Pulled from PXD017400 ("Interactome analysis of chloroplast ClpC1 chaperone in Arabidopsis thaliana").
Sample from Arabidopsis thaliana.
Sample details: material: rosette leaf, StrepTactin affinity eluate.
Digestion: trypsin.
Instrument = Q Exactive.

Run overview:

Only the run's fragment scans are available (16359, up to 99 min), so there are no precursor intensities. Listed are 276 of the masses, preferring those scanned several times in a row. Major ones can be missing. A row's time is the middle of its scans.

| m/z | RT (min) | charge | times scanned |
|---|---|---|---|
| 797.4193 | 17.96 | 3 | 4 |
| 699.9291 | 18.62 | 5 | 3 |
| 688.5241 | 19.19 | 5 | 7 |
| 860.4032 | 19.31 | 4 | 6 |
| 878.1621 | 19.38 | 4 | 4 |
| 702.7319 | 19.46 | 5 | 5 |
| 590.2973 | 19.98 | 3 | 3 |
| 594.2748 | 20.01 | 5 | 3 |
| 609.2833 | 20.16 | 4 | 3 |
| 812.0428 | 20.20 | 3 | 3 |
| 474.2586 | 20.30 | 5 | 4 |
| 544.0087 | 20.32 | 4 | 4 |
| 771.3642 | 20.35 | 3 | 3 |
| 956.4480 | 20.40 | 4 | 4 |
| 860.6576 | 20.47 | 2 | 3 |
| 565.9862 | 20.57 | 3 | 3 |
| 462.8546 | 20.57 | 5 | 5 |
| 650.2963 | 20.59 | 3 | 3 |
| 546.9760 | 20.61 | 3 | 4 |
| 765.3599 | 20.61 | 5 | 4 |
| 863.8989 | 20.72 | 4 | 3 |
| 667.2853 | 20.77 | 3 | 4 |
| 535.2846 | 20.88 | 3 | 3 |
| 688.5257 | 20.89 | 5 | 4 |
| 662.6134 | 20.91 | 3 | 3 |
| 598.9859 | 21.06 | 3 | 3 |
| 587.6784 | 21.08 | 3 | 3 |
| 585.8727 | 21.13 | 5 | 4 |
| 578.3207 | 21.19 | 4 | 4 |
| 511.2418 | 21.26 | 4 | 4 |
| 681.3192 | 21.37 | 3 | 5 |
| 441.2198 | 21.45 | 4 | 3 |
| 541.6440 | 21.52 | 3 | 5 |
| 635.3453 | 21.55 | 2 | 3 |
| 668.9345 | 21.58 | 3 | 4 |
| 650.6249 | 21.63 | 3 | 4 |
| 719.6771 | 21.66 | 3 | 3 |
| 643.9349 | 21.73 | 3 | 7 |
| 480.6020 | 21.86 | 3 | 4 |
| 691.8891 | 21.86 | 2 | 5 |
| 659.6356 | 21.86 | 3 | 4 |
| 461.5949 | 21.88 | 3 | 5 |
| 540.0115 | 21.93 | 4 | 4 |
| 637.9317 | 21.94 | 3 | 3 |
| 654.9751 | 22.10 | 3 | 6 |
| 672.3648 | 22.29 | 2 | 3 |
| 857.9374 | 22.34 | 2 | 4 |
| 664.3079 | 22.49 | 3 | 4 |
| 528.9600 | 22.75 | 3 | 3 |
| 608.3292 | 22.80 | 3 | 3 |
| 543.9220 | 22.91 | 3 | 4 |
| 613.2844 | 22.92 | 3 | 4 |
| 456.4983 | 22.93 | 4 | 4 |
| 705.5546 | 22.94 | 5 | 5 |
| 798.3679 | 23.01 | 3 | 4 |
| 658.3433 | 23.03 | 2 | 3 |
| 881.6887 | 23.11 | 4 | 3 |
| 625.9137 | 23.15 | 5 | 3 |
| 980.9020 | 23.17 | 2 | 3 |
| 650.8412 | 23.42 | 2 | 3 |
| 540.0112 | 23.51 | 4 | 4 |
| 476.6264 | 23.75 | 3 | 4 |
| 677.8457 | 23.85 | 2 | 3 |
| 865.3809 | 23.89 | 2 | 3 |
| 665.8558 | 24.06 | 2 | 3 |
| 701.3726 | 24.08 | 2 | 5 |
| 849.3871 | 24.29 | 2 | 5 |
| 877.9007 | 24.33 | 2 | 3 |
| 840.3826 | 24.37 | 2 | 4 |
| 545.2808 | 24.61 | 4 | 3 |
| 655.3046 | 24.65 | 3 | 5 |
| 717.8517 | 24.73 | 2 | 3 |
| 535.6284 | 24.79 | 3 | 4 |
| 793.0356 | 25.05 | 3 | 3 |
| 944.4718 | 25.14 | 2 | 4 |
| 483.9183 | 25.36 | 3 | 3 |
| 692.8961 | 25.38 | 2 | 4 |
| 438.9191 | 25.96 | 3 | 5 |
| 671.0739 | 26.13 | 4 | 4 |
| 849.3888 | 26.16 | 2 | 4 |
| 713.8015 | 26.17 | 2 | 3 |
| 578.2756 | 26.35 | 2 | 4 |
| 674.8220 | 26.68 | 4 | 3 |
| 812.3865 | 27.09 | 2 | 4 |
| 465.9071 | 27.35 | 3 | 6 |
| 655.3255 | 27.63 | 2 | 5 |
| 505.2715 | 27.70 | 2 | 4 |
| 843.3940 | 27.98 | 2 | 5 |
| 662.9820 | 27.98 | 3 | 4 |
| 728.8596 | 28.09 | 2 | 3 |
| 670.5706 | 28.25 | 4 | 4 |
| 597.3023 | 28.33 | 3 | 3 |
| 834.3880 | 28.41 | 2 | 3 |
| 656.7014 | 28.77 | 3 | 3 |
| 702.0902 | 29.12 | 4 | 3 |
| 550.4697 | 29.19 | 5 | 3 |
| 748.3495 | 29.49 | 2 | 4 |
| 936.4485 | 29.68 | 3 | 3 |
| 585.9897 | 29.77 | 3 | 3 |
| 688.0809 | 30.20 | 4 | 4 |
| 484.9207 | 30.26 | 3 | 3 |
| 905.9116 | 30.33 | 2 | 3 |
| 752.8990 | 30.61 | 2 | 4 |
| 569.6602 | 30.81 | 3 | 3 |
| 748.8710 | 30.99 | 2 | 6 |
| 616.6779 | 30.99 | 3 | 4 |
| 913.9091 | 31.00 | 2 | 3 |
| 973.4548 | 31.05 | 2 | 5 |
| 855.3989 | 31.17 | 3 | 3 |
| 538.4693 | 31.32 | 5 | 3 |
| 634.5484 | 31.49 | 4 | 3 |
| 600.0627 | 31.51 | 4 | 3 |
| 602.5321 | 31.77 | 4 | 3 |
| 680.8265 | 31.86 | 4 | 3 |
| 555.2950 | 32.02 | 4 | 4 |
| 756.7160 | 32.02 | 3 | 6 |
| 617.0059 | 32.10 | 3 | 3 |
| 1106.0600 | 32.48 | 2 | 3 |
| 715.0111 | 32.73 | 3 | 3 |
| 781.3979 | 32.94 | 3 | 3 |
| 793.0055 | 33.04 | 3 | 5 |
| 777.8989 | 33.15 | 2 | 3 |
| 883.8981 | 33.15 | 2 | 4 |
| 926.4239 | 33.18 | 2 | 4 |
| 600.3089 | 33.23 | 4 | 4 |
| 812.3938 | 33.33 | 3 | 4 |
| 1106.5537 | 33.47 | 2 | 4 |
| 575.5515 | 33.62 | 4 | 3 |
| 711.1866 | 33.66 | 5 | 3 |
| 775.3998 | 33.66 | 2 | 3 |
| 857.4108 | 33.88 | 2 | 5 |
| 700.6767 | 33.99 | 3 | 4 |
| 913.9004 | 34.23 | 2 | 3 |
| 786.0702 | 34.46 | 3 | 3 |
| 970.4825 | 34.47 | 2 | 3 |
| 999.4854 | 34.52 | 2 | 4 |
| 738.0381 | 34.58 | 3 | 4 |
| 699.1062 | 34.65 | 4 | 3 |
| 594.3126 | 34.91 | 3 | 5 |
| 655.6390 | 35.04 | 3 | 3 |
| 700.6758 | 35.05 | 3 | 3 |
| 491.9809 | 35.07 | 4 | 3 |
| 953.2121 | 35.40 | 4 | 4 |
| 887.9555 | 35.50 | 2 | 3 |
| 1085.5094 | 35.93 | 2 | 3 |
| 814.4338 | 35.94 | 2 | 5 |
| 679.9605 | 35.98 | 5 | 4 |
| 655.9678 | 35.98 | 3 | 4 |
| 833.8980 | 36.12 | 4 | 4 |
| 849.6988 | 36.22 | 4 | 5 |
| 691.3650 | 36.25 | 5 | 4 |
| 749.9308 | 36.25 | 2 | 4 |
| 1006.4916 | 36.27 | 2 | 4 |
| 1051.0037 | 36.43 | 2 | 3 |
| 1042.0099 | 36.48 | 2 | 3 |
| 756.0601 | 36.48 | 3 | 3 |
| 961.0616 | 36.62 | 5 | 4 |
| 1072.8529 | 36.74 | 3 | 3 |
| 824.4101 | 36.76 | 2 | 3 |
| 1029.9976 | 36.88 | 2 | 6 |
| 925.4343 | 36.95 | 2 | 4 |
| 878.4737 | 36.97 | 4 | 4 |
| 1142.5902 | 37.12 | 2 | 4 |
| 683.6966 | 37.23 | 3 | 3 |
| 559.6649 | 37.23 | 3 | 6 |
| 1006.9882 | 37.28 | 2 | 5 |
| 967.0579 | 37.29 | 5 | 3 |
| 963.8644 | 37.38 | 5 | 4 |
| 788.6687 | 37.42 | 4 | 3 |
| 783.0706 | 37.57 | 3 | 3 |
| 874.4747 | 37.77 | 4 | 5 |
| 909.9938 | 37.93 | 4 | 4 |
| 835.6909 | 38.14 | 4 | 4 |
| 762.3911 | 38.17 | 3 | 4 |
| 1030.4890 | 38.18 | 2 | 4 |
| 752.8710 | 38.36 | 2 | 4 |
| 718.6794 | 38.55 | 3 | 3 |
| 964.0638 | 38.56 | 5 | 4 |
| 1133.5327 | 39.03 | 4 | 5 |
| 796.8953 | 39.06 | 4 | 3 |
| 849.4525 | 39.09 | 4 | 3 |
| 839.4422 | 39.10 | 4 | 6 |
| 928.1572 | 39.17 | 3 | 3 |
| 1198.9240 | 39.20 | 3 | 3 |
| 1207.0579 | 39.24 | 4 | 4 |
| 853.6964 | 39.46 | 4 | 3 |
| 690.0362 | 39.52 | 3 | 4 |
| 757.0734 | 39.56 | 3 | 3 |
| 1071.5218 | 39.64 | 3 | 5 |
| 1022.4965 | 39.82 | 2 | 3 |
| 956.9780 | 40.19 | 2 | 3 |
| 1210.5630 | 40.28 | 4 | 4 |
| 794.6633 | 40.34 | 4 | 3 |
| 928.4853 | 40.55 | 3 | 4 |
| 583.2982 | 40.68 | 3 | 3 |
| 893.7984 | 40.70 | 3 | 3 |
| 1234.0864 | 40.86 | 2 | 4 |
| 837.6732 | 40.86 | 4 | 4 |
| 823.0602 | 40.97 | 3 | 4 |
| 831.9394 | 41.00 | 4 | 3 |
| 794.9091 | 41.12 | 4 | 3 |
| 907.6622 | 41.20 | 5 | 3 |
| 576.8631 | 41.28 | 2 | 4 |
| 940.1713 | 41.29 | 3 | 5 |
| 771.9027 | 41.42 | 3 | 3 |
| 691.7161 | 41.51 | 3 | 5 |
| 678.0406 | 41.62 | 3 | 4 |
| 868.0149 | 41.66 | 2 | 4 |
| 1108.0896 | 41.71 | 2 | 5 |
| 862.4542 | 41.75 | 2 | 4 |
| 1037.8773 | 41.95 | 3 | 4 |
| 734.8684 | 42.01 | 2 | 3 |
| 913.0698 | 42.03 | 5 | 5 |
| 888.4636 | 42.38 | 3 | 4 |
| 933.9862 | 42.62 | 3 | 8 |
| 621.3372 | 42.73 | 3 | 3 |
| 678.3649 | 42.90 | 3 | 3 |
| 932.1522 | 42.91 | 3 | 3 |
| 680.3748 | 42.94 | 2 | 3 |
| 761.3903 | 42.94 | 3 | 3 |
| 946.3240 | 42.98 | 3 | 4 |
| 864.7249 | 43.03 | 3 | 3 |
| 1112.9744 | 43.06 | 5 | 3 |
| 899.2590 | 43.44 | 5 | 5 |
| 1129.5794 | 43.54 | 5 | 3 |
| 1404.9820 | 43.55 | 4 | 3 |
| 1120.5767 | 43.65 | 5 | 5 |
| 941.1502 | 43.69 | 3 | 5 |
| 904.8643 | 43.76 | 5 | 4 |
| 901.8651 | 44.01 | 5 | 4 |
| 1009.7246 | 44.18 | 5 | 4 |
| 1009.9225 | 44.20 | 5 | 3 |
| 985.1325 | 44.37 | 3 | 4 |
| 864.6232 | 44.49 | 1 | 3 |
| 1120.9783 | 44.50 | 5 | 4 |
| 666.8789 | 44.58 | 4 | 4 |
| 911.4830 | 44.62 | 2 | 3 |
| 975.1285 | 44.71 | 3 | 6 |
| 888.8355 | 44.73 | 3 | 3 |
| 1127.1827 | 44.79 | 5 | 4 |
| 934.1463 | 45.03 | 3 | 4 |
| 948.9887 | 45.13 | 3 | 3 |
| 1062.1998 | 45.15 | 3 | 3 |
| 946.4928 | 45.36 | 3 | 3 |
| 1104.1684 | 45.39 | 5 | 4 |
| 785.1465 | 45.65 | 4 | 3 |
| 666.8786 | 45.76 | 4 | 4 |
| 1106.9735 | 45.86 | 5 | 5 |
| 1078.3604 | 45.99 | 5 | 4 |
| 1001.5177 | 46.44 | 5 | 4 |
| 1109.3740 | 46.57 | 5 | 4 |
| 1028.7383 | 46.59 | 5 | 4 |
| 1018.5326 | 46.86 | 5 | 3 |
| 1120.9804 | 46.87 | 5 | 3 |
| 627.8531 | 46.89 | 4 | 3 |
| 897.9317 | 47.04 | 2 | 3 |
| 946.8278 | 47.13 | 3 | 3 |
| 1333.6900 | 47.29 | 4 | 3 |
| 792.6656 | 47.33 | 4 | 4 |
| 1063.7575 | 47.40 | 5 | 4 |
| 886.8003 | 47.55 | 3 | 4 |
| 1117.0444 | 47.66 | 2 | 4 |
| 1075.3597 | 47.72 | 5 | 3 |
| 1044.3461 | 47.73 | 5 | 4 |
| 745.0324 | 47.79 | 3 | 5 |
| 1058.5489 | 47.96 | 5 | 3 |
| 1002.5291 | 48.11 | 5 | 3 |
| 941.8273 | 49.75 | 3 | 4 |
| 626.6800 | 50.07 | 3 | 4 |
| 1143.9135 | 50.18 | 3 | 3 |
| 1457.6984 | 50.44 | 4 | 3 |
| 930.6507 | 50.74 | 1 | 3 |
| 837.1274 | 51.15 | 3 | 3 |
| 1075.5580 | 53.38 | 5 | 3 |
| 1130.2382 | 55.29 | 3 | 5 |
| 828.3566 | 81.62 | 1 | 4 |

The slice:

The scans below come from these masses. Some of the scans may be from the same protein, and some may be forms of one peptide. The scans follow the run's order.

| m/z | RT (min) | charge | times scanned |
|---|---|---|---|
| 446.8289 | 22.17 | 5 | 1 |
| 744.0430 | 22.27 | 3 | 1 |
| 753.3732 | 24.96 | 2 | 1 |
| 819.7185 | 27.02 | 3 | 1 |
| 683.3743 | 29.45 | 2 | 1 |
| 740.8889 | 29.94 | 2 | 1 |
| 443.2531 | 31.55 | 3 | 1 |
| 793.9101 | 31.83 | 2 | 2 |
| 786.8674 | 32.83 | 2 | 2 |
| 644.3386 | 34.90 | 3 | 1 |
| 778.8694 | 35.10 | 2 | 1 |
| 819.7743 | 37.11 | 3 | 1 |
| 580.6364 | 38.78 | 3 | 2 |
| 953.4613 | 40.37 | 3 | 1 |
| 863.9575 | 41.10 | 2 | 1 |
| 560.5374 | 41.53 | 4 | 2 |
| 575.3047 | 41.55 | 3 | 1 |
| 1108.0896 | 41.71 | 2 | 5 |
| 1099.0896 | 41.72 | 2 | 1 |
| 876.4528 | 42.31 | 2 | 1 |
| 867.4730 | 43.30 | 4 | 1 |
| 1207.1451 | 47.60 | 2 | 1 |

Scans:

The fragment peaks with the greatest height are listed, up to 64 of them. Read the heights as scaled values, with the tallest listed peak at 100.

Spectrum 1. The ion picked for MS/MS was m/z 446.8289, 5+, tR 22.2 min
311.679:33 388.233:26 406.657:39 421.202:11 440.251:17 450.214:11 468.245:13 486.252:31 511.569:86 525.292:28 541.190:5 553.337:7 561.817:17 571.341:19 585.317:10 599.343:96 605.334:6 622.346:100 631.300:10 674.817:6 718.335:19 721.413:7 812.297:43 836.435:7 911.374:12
Matched peaks:
388.23,y3
525.29,y4
622.35,y5
311.68,y5²⁺
721.41,y6
836.44,y7
631.30,y10²⁺
421.20,y10³⁺
674.82,y11²⁺
450.21,y11³⁺
718.34,y12²⁺
511.57,y13³⁺
486.25,b4
599.34,b5
468.25,b4-H2O
Match: KLEDIVPSSHNC[+71.0371]DVPHVNR (prob. 0.70)

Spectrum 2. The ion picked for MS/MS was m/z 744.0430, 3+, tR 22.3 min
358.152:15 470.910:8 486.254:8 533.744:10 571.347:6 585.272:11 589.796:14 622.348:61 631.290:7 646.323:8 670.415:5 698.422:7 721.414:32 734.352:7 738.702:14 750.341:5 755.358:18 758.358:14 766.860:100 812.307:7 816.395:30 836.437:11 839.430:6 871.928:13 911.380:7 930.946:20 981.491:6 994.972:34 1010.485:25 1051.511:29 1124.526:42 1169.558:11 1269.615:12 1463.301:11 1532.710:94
Matched peaks:
622.35,y5
721.41,y6
836.44,y7
1010.49,y8
1124.53,y9
631.29,y10²⁺
1532.71,y13
766.86,y13²⁺
816.40,y14²⁺
994.97,y17²⁺
1051.51,y18²⁺
486.25,b4
698.42,b6
755.36,b13²⁺
758.36,y13-NH3²⁺
670.42,a6
Match: KLEDIVPSSHNC[+71.0371]DVPHVNR (prob. 0.75)

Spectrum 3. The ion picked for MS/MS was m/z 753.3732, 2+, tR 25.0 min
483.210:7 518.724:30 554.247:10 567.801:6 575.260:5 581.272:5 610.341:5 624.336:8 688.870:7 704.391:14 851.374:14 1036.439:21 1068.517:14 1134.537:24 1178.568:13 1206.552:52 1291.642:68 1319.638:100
Matched peaks:
1178.57,y12
851.37,b9
483.21,b10²⁺
1036.44,b11
518.72,b11²⁺
1206.55,b13
1319.64,b14
1291.64,a14
Match: GRGGSTGYDNAVALPA (prob. 0.90)

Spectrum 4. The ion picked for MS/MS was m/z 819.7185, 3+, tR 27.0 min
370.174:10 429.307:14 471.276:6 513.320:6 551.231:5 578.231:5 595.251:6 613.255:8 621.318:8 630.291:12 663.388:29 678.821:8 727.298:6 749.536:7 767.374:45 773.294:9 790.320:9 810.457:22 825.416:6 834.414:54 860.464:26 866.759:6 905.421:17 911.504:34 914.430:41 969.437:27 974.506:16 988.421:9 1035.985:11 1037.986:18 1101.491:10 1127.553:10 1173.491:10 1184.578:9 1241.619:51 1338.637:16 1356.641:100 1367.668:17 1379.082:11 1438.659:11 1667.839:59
Matched peaks:
663.39,y6
810.46,y7
911.50,y8
1127.55,y10
1184.58,y11
1241.62,y12
621.32,y12²⁺
1356.64,y13
678.82,y13²⁺
1667.84,y16
834.41,y16²⁺
914.43,y17²⁺
630.29,b7
790.32,b8
988.42,b10
1101.49,b11
1338.64,y13-H2O
825.42,y16-H2O²⁺
905.42,y17-H2O²⁺
370.17,b5-H2O
613.26,b7-NH3
773.29,b8-NH3
Match: GTGTANQC[+57.0215]PTIDGGSETFSFKPGK (prob. 0.90)

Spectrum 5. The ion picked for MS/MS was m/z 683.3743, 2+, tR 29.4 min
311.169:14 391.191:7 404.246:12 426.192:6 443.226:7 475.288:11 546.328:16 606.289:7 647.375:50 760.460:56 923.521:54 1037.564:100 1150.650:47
Matched peaks:
404.25,y4
475.29,y5
546.33,y6
647.38,y7
760.46,y8
923.52,y9
1037.56,y10
1150.65,y11
443.23,b4
606.29,b5
311.17,b3-H2O
Match: NTLNYLTAASAVK (prob. 0.99)

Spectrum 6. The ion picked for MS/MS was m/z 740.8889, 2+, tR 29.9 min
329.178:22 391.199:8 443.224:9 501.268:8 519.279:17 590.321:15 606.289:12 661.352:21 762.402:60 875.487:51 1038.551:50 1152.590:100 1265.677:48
Relative to scan 5, this peptide measures about 115.03 Da heavier. Shared peaks include scan 5's b4 and b5. Shifted by that mass: scan 5's y4 to 519.28 (y5 here), y5 to 590.32 (y6 here), y6 to 661.35 (y7 here), y7 to 762.40 (y8 here), y8 to 875.49 (y9 here).
Matched peaks:
519.28,y5
590.32,y6
661.35,y7
762.40,y8
875.49,y9
1038.55,y10
1152.59,y11
1265.68,y12
329.18,b3
443.22,b4
606.29,b5
501.27,y5-H2O
391.20,LNY internal
Match: NTLNYLTAASAVKD (prob. 0.99)

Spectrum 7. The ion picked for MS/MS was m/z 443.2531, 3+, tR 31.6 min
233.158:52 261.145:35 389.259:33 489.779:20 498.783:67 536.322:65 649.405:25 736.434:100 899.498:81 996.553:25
Matched peaks:
536.32,y4
649.41,y5
736.43,y6
899.50,y7
996.55,y8
498.78,y8²⁺
489.78,y8-H2O²⁺
Match: LFAPYSIFK[+57.0215]GK (prob. 0.65) / LFAPYSIFKGK[+57.0215] (prob. 0.05)
The site of the modification is ambiguous.

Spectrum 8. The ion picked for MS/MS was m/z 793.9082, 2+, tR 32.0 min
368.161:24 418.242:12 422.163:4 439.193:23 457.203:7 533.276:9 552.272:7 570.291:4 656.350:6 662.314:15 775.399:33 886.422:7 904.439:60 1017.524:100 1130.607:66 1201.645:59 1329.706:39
Matched peaks:
418.24,y4
662.31,y6
775.40,y7
904.44,y8
1017.52,y9
1130.61,y10
1201.65,y11
1329.71,y12
457.20,b4
570.29,b5
886.42,y8-H2O
656.35,y12-H2O²⁺
368.16,b3-H2O
439.19,b4-H2O
Match: EQQALLELEDTAAR (prob. 0.99)

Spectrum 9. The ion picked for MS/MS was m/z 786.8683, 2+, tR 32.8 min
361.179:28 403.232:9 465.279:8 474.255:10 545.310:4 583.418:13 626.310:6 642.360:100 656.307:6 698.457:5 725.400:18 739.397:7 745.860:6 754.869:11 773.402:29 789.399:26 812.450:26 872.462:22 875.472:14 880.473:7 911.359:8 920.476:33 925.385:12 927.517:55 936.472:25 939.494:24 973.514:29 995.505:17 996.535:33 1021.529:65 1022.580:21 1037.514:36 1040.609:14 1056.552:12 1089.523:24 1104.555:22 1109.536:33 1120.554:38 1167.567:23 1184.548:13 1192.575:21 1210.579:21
Matched peaks:
361.18,y3
545.31,y5
642.36,y6
789.40,y7
936.47,y8
1037.51,y9
1184.55,y10
725.40,y7-CH4SO
872.46,y8-CH4SO
973.51,y9-CH4SO
1120.55,y10-CH4SO
754.87,prec-CH4SO²⁺
Match: GSLMM[+15.9949]TFM[+15.9949]PAIGER (prob. 0.98)

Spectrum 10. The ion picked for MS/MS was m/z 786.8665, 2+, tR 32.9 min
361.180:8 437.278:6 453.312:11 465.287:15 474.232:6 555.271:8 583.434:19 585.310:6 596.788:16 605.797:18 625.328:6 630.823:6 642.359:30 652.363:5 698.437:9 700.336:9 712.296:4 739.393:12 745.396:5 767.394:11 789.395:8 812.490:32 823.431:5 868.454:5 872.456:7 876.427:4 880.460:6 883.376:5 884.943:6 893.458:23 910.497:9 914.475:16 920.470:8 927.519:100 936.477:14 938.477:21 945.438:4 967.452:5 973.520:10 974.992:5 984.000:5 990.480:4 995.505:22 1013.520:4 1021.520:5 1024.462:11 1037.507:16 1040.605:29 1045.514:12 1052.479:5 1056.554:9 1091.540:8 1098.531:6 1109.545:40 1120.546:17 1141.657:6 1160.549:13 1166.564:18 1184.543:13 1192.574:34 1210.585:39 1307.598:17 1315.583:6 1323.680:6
Same precursor as scan 9 and at about the same time. Recurring here: that scan's y3, y6, y7, y8, y9 and y10.
Matched peaks:
361.18,y3
642.36,y6
789.40,y7
936.48,y8
1037.51,y9
1184.54,y10
1315.58,y11
625.33,y6-NH3
872.46,y8-CH4SO
1120.55,y10-CH4SO
Match: GSLMM[+15.9949]TFM[+15.9949]PAIGER (prob. 0.90)

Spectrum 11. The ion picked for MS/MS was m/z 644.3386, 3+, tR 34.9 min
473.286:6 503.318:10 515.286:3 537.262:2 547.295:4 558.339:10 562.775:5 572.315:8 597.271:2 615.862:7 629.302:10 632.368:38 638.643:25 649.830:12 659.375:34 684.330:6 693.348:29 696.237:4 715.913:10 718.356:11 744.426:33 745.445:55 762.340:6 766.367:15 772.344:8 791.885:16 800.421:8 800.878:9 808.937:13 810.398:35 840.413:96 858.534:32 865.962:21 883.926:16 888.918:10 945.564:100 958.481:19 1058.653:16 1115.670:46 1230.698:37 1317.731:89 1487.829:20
Matched peaks:
503.32,y4
632.37,y5
745.45,y6
858.53,y7
945.56,y8
473.29,y8²⁺
1058.65,y9
1115.67,y10
558.34,y10²⁺
1230.70,y11
615.86,y11²⁺
1317.73,y12
659.38,y12²⁺
715.91,y13²⁺
1487.83,y14
744.43,y14²⁺
808.94,y15²⁺
865.96,y16²⁺
800.42,y15-NH3²⁺
Match: AENEGLSDGLSLIEEVKK (prob. 0.99)

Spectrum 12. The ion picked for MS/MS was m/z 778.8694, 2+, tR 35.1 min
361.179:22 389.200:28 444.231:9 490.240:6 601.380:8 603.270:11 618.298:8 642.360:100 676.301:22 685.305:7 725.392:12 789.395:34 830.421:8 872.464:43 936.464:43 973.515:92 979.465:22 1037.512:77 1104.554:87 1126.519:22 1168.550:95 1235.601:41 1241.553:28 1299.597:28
Against scan 10, this peptide measures about 15.99 Da lighter. Shared peaks include scan 10's y6, y7, y8 and y9. Moved by the same mass: scan 10's y10 to 1168.55, y11 to 1299.60.
Matched peaks:
642.36,y6
789.40,y7
936.46,y8
1037.51,y9
1168.55,y10
1299.60,y11
725.39,y7-CH4SO
872.46,y8-CH4SO
973.52,y9-CH4SO
1104.55,y10-CH4SO
1235.60,y11-CH4SO
603.27,b6-H2O
Match: GSLMMTFM[+15.9949]PAIGER (prob. 0.99)

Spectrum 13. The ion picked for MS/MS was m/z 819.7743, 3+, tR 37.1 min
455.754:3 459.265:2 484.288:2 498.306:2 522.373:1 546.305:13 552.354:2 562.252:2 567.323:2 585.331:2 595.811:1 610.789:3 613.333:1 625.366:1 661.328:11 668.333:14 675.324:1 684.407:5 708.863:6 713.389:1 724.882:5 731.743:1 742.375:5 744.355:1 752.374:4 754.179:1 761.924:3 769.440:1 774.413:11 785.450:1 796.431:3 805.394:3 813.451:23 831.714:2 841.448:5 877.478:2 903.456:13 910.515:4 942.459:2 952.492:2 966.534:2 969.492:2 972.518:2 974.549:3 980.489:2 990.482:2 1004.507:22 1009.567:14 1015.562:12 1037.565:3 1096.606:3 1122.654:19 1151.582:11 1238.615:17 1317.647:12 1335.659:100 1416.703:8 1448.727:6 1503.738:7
Matched peaks:
459.27,y4
546.31,y5
661.33,y6
774.41,y7
903.46,y8
1004.51,y9
1151.58,y10
1238.62,y11
1335.66,y12
668.33,y12²⁺
1448.73,y13
724.88,y13²⁺
498.31,b5
585.33,b6
684.41,b7
813.45,b8
910.52,b9
455.75,b9²⁺
1009.57,b10
1122.65,b11
610.79,y11-H2O²⁺
1317.65,y12-H2O
567.32,b6-H2O
796.43,b8-NH3
785.45,a8
562.25,PSFTE internal
Match: GK[+57.0215]AALSVEPVLPSFTEIDSGNLR (prob. 0.45) / [+57.0215]-GKAALSVEPVLPSFTEIDSGNLR (prob. 0.25)
The site of the modification is ambiguous.

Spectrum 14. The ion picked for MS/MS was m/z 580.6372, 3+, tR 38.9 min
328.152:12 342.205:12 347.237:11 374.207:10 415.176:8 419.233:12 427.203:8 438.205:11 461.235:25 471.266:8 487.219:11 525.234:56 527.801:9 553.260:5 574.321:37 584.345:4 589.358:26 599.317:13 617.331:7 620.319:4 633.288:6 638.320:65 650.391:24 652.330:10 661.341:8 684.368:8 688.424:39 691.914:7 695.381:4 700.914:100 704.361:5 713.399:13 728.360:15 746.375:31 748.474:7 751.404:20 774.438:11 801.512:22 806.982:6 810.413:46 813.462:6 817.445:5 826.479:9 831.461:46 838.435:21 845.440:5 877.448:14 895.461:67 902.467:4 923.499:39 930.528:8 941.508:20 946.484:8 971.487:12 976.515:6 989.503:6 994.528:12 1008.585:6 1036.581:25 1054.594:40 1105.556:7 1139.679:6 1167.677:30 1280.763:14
Matched peaks:
438.21,y4
525.23,y5
638.32,y6
751.40,y7
838.44,y8
895.46,y9
994.53,y10
661.34,y13²⁺
419.23,b4
617.33,b6
746.38,b7
845.44,b8
902.47,b9
989.50,b10
374.21,y4-CH4SO
461.24,y5-CH4SO
574.32,y6-CH4SO
774.44,y8-CH4SO
831.46,y9-CH4SO
877.45,y9-H2O
930.53,y10-CH4SO
976.52,y10-H2O
1105.56,y11-H2O
652.33,y13-H2O²⁺
599.32,b6-H2O
728.36,b7-H2O
971.49,b10-H2O
817.45,a8
328.15,PTE internal
Match: FALSPTEVGSLISM[+15.9949]GSK (prob. 0.99)
Looks chimeric with: EVITNRDILVELLSK, 3+, precursor 581.34. Ions: b3 342.21, y5 589.36, y6 688.42, b6 713.40, y7 801.51, b8 941.51, b9 1054.59

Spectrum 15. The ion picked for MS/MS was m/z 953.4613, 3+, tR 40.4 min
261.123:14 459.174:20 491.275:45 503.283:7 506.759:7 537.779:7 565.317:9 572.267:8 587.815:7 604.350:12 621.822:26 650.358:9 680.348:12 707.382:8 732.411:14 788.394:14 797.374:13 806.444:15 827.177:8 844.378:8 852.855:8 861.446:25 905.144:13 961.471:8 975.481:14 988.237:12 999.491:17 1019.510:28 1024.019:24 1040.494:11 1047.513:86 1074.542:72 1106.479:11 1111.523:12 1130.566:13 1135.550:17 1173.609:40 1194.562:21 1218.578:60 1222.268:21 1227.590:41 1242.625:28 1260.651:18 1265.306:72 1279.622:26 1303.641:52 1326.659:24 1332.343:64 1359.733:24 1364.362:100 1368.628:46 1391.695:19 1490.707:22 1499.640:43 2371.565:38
Matched peaks:
604.35,y5
732.41,y6
861.45,y7
1047.51,y9
1194.56,y10
1368.63,y12
1499.64,y13
975.48,b9
1074.54,b10
537.78,b10²⁺
1173.61,b11
1260.65,b12
1359.73,b13
680.35,b13²⁺
844.38,b8-H2O
1242.63,b12-H2O
621.82,b12-H2O²⁺
Match: LGFDEGKDIVVSVMSSM[+15.9949]GEEQIC[+71.0371]AVK (prob. 0.40)

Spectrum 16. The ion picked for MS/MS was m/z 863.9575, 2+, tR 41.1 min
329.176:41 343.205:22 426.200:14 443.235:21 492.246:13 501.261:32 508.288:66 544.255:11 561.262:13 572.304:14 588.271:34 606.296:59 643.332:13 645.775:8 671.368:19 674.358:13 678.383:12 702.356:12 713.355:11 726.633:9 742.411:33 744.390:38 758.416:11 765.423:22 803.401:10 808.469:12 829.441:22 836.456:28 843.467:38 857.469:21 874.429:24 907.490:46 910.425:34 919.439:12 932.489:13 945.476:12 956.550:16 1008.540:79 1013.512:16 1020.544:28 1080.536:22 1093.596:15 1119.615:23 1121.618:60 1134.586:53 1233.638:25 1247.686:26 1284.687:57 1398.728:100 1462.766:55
Compared with scan 6, the neutral mass is about 246.14 Da heavier. Recurring here: that scan's b3 and b5. Moved by the same mass: that scan's y5 to 765.42 (y7 here), y6 to 836.46 (y8 here), y7 to 907.49 (y9 here), y8 to 1008.54 (y10 here), y9 to 1121.62 (y11 here).
Matched peaks:
678.38,y6
765.42,y7
836.46,y8
907.49,y9
1008.54,y10
1121.62,y11
1284.69,y12
1398.73,y13
329.18,b3
606.30,b5
674.36,b13²⁺
1462.77,b14
426.20,b4-NH3
588.27,b5-H2O
702.36,b6-NH3
803.40,b7-NH3
874.43,b8-NH3
945.48,b9-NH3
492.25,TLNY internal
Match: NTLNYLTAASAVKDVF (prob. 0.99)

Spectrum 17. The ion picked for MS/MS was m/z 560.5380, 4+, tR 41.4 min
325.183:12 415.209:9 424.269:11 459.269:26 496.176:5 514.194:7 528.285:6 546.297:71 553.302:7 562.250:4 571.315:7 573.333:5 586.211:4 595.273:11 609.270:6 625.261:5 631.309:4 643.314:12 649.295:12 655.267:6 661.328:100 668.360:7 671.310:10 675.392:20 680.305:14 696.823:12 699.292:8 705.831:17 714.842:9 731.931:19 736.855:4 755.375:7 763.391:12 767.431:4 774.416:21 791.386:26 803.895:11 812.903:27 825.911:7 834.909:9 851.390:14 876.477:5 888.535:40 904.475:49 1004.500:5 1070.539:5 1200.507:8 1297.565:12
Matched peaks:
459.27,y4
546.30,y5
661.33,y6
774.42,y7
680.31,y12²⁺
736.86,y13²⁺
834.91,y15²⁺
571.32,b6
668.36,b7
767.43,b8
528.29,y5-H2O
643.31,y6-H2O
671.31,y12-H2O²⁺
825.91,y15-H2O²⁺
325.18,b4-H2O
553.30,b6-H2O
586.21,PSFTE[+23.9581] internal
699.29,PSFTE[+23.9581]I internal
Match: AALSVEPVLPSFTEIDSGNLR + an aluminium ion in place of three protons (+23.958 Da) (site open) (prob. 0.40)

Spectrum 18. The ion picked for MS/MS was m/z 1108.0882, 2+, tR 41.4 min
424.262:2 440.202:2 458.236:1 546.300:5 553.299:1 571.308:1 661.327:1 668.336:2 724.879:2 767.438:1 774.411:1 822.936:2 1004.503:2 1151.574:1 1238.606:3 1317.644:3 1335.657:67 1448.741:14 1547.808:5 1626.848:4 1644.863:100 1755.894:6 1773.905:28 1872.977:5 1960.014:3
Matched peaks:
546.30,y5
661.33,y6
774.41,y7
1004.50,y9
1151.57,y10
1238.61,y11
1335.66,y12
668.34,y12²⁺
1448.74,y13
724.88,y13²⁺
1547.81,y14
1644.86,y15
822.94,y15²⁺
1773.91,y16
1872.98,y17
1960.01,y18
571.31,b6
767.44,b8
1317.64,y12-H2O
1626.85,y15-H2O
1755.89,y16-H2O
553.30,b6-H2O
Match: AALSVEPVLPSFTEIDSGNLR (prob. 0.99)

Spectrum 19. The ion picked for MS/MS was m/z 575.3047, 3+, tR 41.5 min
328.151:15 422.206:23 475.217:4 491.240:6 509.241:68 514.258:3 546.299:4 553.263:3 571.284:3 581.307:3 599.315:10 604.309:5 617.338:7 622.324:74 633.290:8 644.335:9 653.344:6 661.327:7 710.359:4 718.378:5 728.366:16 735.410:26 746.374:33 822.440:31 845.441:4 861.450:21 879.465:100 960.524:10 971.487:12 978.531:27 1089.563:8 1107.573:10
Against scan 14, the neutral mass is about 16.00 Da lighter. The peaks in common include scan 14's b6, b7 and b8. Shifted by that mass: that scan's y4 to 422.21, y5 to 509.24, y6 to 622.32, y7 to 735.41, y8 to 822.44.
Matched peaks:
422.21,y4
509.24,y5
622.32,y6
735.41,y7
822.44,y8
879.47,y9
978.53,y10
1107.57,y11
653.34,y13²⁺
617.34,b6
746.37,b7
845.44,b8
604.31,y6-H2O
718.38,y7-NH3
861.45,y9-H2O
960.52,y10-H2O
1089.56,y11-H2O
644.34,y13-H2O²⁺
599.32,b6-H2O
728.37,b7-H2O
971.49,b10-H2O
328.15,PTE internal
Match: FALSPTEVGSLISMGSK (prob. 0.99)

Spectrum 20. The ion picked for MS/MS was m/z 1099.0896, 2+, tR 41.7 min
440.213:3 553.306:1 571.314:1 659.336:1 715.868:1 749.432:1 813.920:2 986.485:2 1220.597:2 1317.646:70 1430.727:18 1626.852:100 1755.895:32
Matched peaks:
986.49,y9
1220.60,y11
1317.65,y12
659.34,y12²⁺
1430.73,y13
715.87,y13²⁺
1626.85,y15
813.92,y15²⁺
1755.90,y16
571.31,b6
553.31,b6-H2O
749.43,b8-H2O
Match: AALSVEPVLPSFTEID[-18.0106]SGNLR (prob. 0.15) / AALSVEPVLPSFT[-18.0106]EIDSGNLR (prob. 0.10) / AALSVEPVLPSFTE[-18.0106]IDSGNLR (prob. 0.05)
The site of the modification is ambiguous.

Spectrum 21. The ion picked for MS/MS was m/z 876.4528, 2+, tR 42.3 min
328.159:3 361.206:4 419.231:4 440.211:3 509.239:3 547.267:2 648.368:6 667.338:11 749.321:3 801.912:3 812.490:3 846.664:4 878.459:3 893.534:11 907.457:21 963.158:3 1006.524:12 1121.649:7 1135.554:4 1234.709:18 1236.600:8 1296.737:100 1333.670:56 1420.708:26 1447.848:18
Matched peaks:
509.24,y5
907.46,y9
1006.52,y10
1333.67,y13
667.34,y13²⁺
1420.71,y14
419.23,b4
Match: FALSPTEVGS[+27.9949]LISMGSK (prob. 0.35)

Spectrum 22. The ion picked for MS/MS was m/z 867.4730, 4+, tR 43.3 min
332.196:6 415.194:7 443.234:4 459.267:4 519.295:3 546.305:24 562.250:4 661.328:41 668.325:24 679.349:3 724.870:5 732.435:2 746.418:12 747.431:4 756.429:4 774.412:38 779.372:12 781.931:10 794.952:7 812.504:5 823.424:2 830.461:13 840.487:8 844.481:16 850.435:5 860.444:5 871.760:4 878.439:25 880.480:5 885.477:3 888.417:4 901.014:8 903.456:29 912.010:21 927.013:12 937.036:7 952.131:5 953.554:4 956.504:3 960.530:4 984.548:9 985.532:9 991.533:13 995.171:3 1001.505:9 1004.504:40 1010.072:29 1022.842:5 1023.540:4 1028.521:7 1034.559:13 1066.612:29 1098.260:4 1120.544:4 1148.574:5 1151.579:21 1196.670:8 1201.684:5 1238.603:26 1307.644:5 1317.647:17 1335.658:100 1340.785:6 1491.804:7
Relative to scan 18, this peptide measures about 1251.70 Da heavier. Shared peaks include scan 18's y6, y7, y9, y10, y11, y12, y12²⁺ and y13²⁺.
Matched peaks:
459.27,y4
546.31,y5
661.33,y6
774.41,y7
903.46,y8
1004.50,y9
1151.58,y10
1238.60,y11
1335.66,y12
668.33,y12²⁺
724.87,y13²⁺
332.20,b3
679.35,b6
912.01,b17²⁺
960.53,b18²⁺
1010.07,b19²⁺
1066.61,b20²⁺
1098.26,b31³⁺
1317.65,y12-H2O
562.25,PSFTE internal
Match: LFAPYSIFKGKAALSVEPVLPSFTEIDSGNLR (prob. 0.90)

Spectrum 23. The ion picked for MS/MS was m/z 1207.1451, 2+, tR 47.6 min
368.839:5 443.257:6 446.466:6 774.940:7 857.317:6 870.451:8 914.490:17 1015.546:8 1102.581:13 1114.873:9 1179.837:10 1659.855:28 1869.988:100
Matched peaks:
914.49,y8
1015.55,y9
1102.58,y10
1659.86,y15
1869.99,y17
443.26,b4
Match: LSEITPLSELLDSTPEAVETLR (prob. 0.90)

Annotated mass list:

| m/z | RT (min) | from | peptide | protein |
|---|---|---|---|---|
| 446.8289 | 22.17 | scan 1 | KLEDIVPSSHNC[+71.0371]DVPHVNR (uncertain) | ELF5A-2 (or a close relative), if the peptide is right |
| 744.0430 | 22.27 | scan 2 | KLEDIVPSSHNC[+71.0371]DVPHVNR (uncertain) | ELF5A-2 (or a close relative), if the peptide is right |
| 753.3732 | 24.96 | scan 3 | GRGGSTGYDNAVALPA | PSBO1 (or a close relative) |
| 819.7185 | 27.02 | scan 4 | GTGTANQC[+57.0215]PTIDGGSETFSFKPGK | PSBO1 |
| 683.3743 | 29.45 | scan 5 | NTLNYLTAASAVK | hypothetical protein (A0A178W5M9) |
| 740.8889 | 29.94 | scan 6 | NTLNYLTAASAVKD | hypothetical protein (A0A178W5M9) |
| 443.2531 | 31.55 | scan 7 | LFAPYSIFK[+57.0215]GK (uncertain) | WHY2, if the peptide is right |
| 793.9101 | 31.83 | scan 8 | EQQALLELEDTAAR | hypothetical protein (A0A178W5M9) |
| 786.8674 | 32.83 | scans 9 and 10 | GSLMM[+15.9949]TFM[+15.9949]PAIGER | WHY2 |
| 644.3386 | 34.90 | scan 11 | AENEGLSDGLSLIEEVKK | TL29 |
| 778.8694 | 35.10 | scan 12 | GSLMMTFM[+15.9949]PAIGER | WHY2 |
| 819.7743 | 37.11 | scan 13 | GK[+57.0215]AALSVEPVLPSFTEIDSGNLR (only a guess) | WHY2, if the peptide is right |
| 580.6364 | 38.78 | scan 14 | FALSPTEVGSLISM[+15.9949]GSK | WHY2 |
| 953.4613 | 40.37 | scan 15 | LGFDEGKDIVVSVMSSM[+15.9949]GEEQIC[+71.0371]AVK (only a guess) | ELF5A-2, if the peptide is right |
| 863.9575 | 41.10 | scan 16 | NTLNYLTAASAVKDVF | hypothetical protein (A0A178W5M9) |
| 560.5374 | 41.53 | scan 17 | AALSVEPVLPSFTEIDSGNLR, carrying an aluminium ion in place of three protons (+23.958 Da) at an undetermined site (only a guess) | WHY2, if the peptide is right |
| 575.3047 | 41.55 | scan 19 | FALSPTEVGSLISMGSK | WHY2 |
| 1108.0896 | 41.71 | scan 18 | AALSVEPVLPSFTEIDSGNLR | WHY2 |
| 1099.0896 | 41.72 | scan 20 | AALSVEPVLPSFTEID[-18.0106]SGNLR (only a guess) | WHY2, if the peptide is right |
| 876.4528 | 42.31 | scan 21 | FALSPTEVGS[+27.9949]LISMGSK (only a guess) | WHY2, if the peptide is right |
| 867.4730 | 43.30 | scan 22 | LFAPYSIFKGKAALSVEPVLPSFTEIDSGNLR | WHY2 |
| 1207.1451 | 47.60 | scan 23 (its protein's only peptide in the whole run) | LSEITPLSELLDSTPEAVETLR | SG1 (rests on one peptide) |

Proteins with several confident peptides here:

- Scans 3 and 4: 2 peptides of Oxygen-evolving enhancer protein 1-1, chloroplastic (PSBO1, P23321). These scans cover residues 107-130 and 246-261 of its 332 residues. 1 of the peptides could also come from a close relative.
- Scans 5, 6, 8 and 16: 4 peptides of hypothetical protein (At1g75460, A0A178W5M9). These scans cover residues 236-249 and 259-274 of its 278 residues.
- Scans 9, 10, 12, 14, 18, 19 and 22: 4 peptides of Single-stranded DNA-binding protein WHY2, mitochondrial (WHY2, Q8VYF7). These scans cover residues 54-85, 90-103 and 113-129 of its 238 residues. Scans 7, 13, 17, 20 and 21 may belong here too.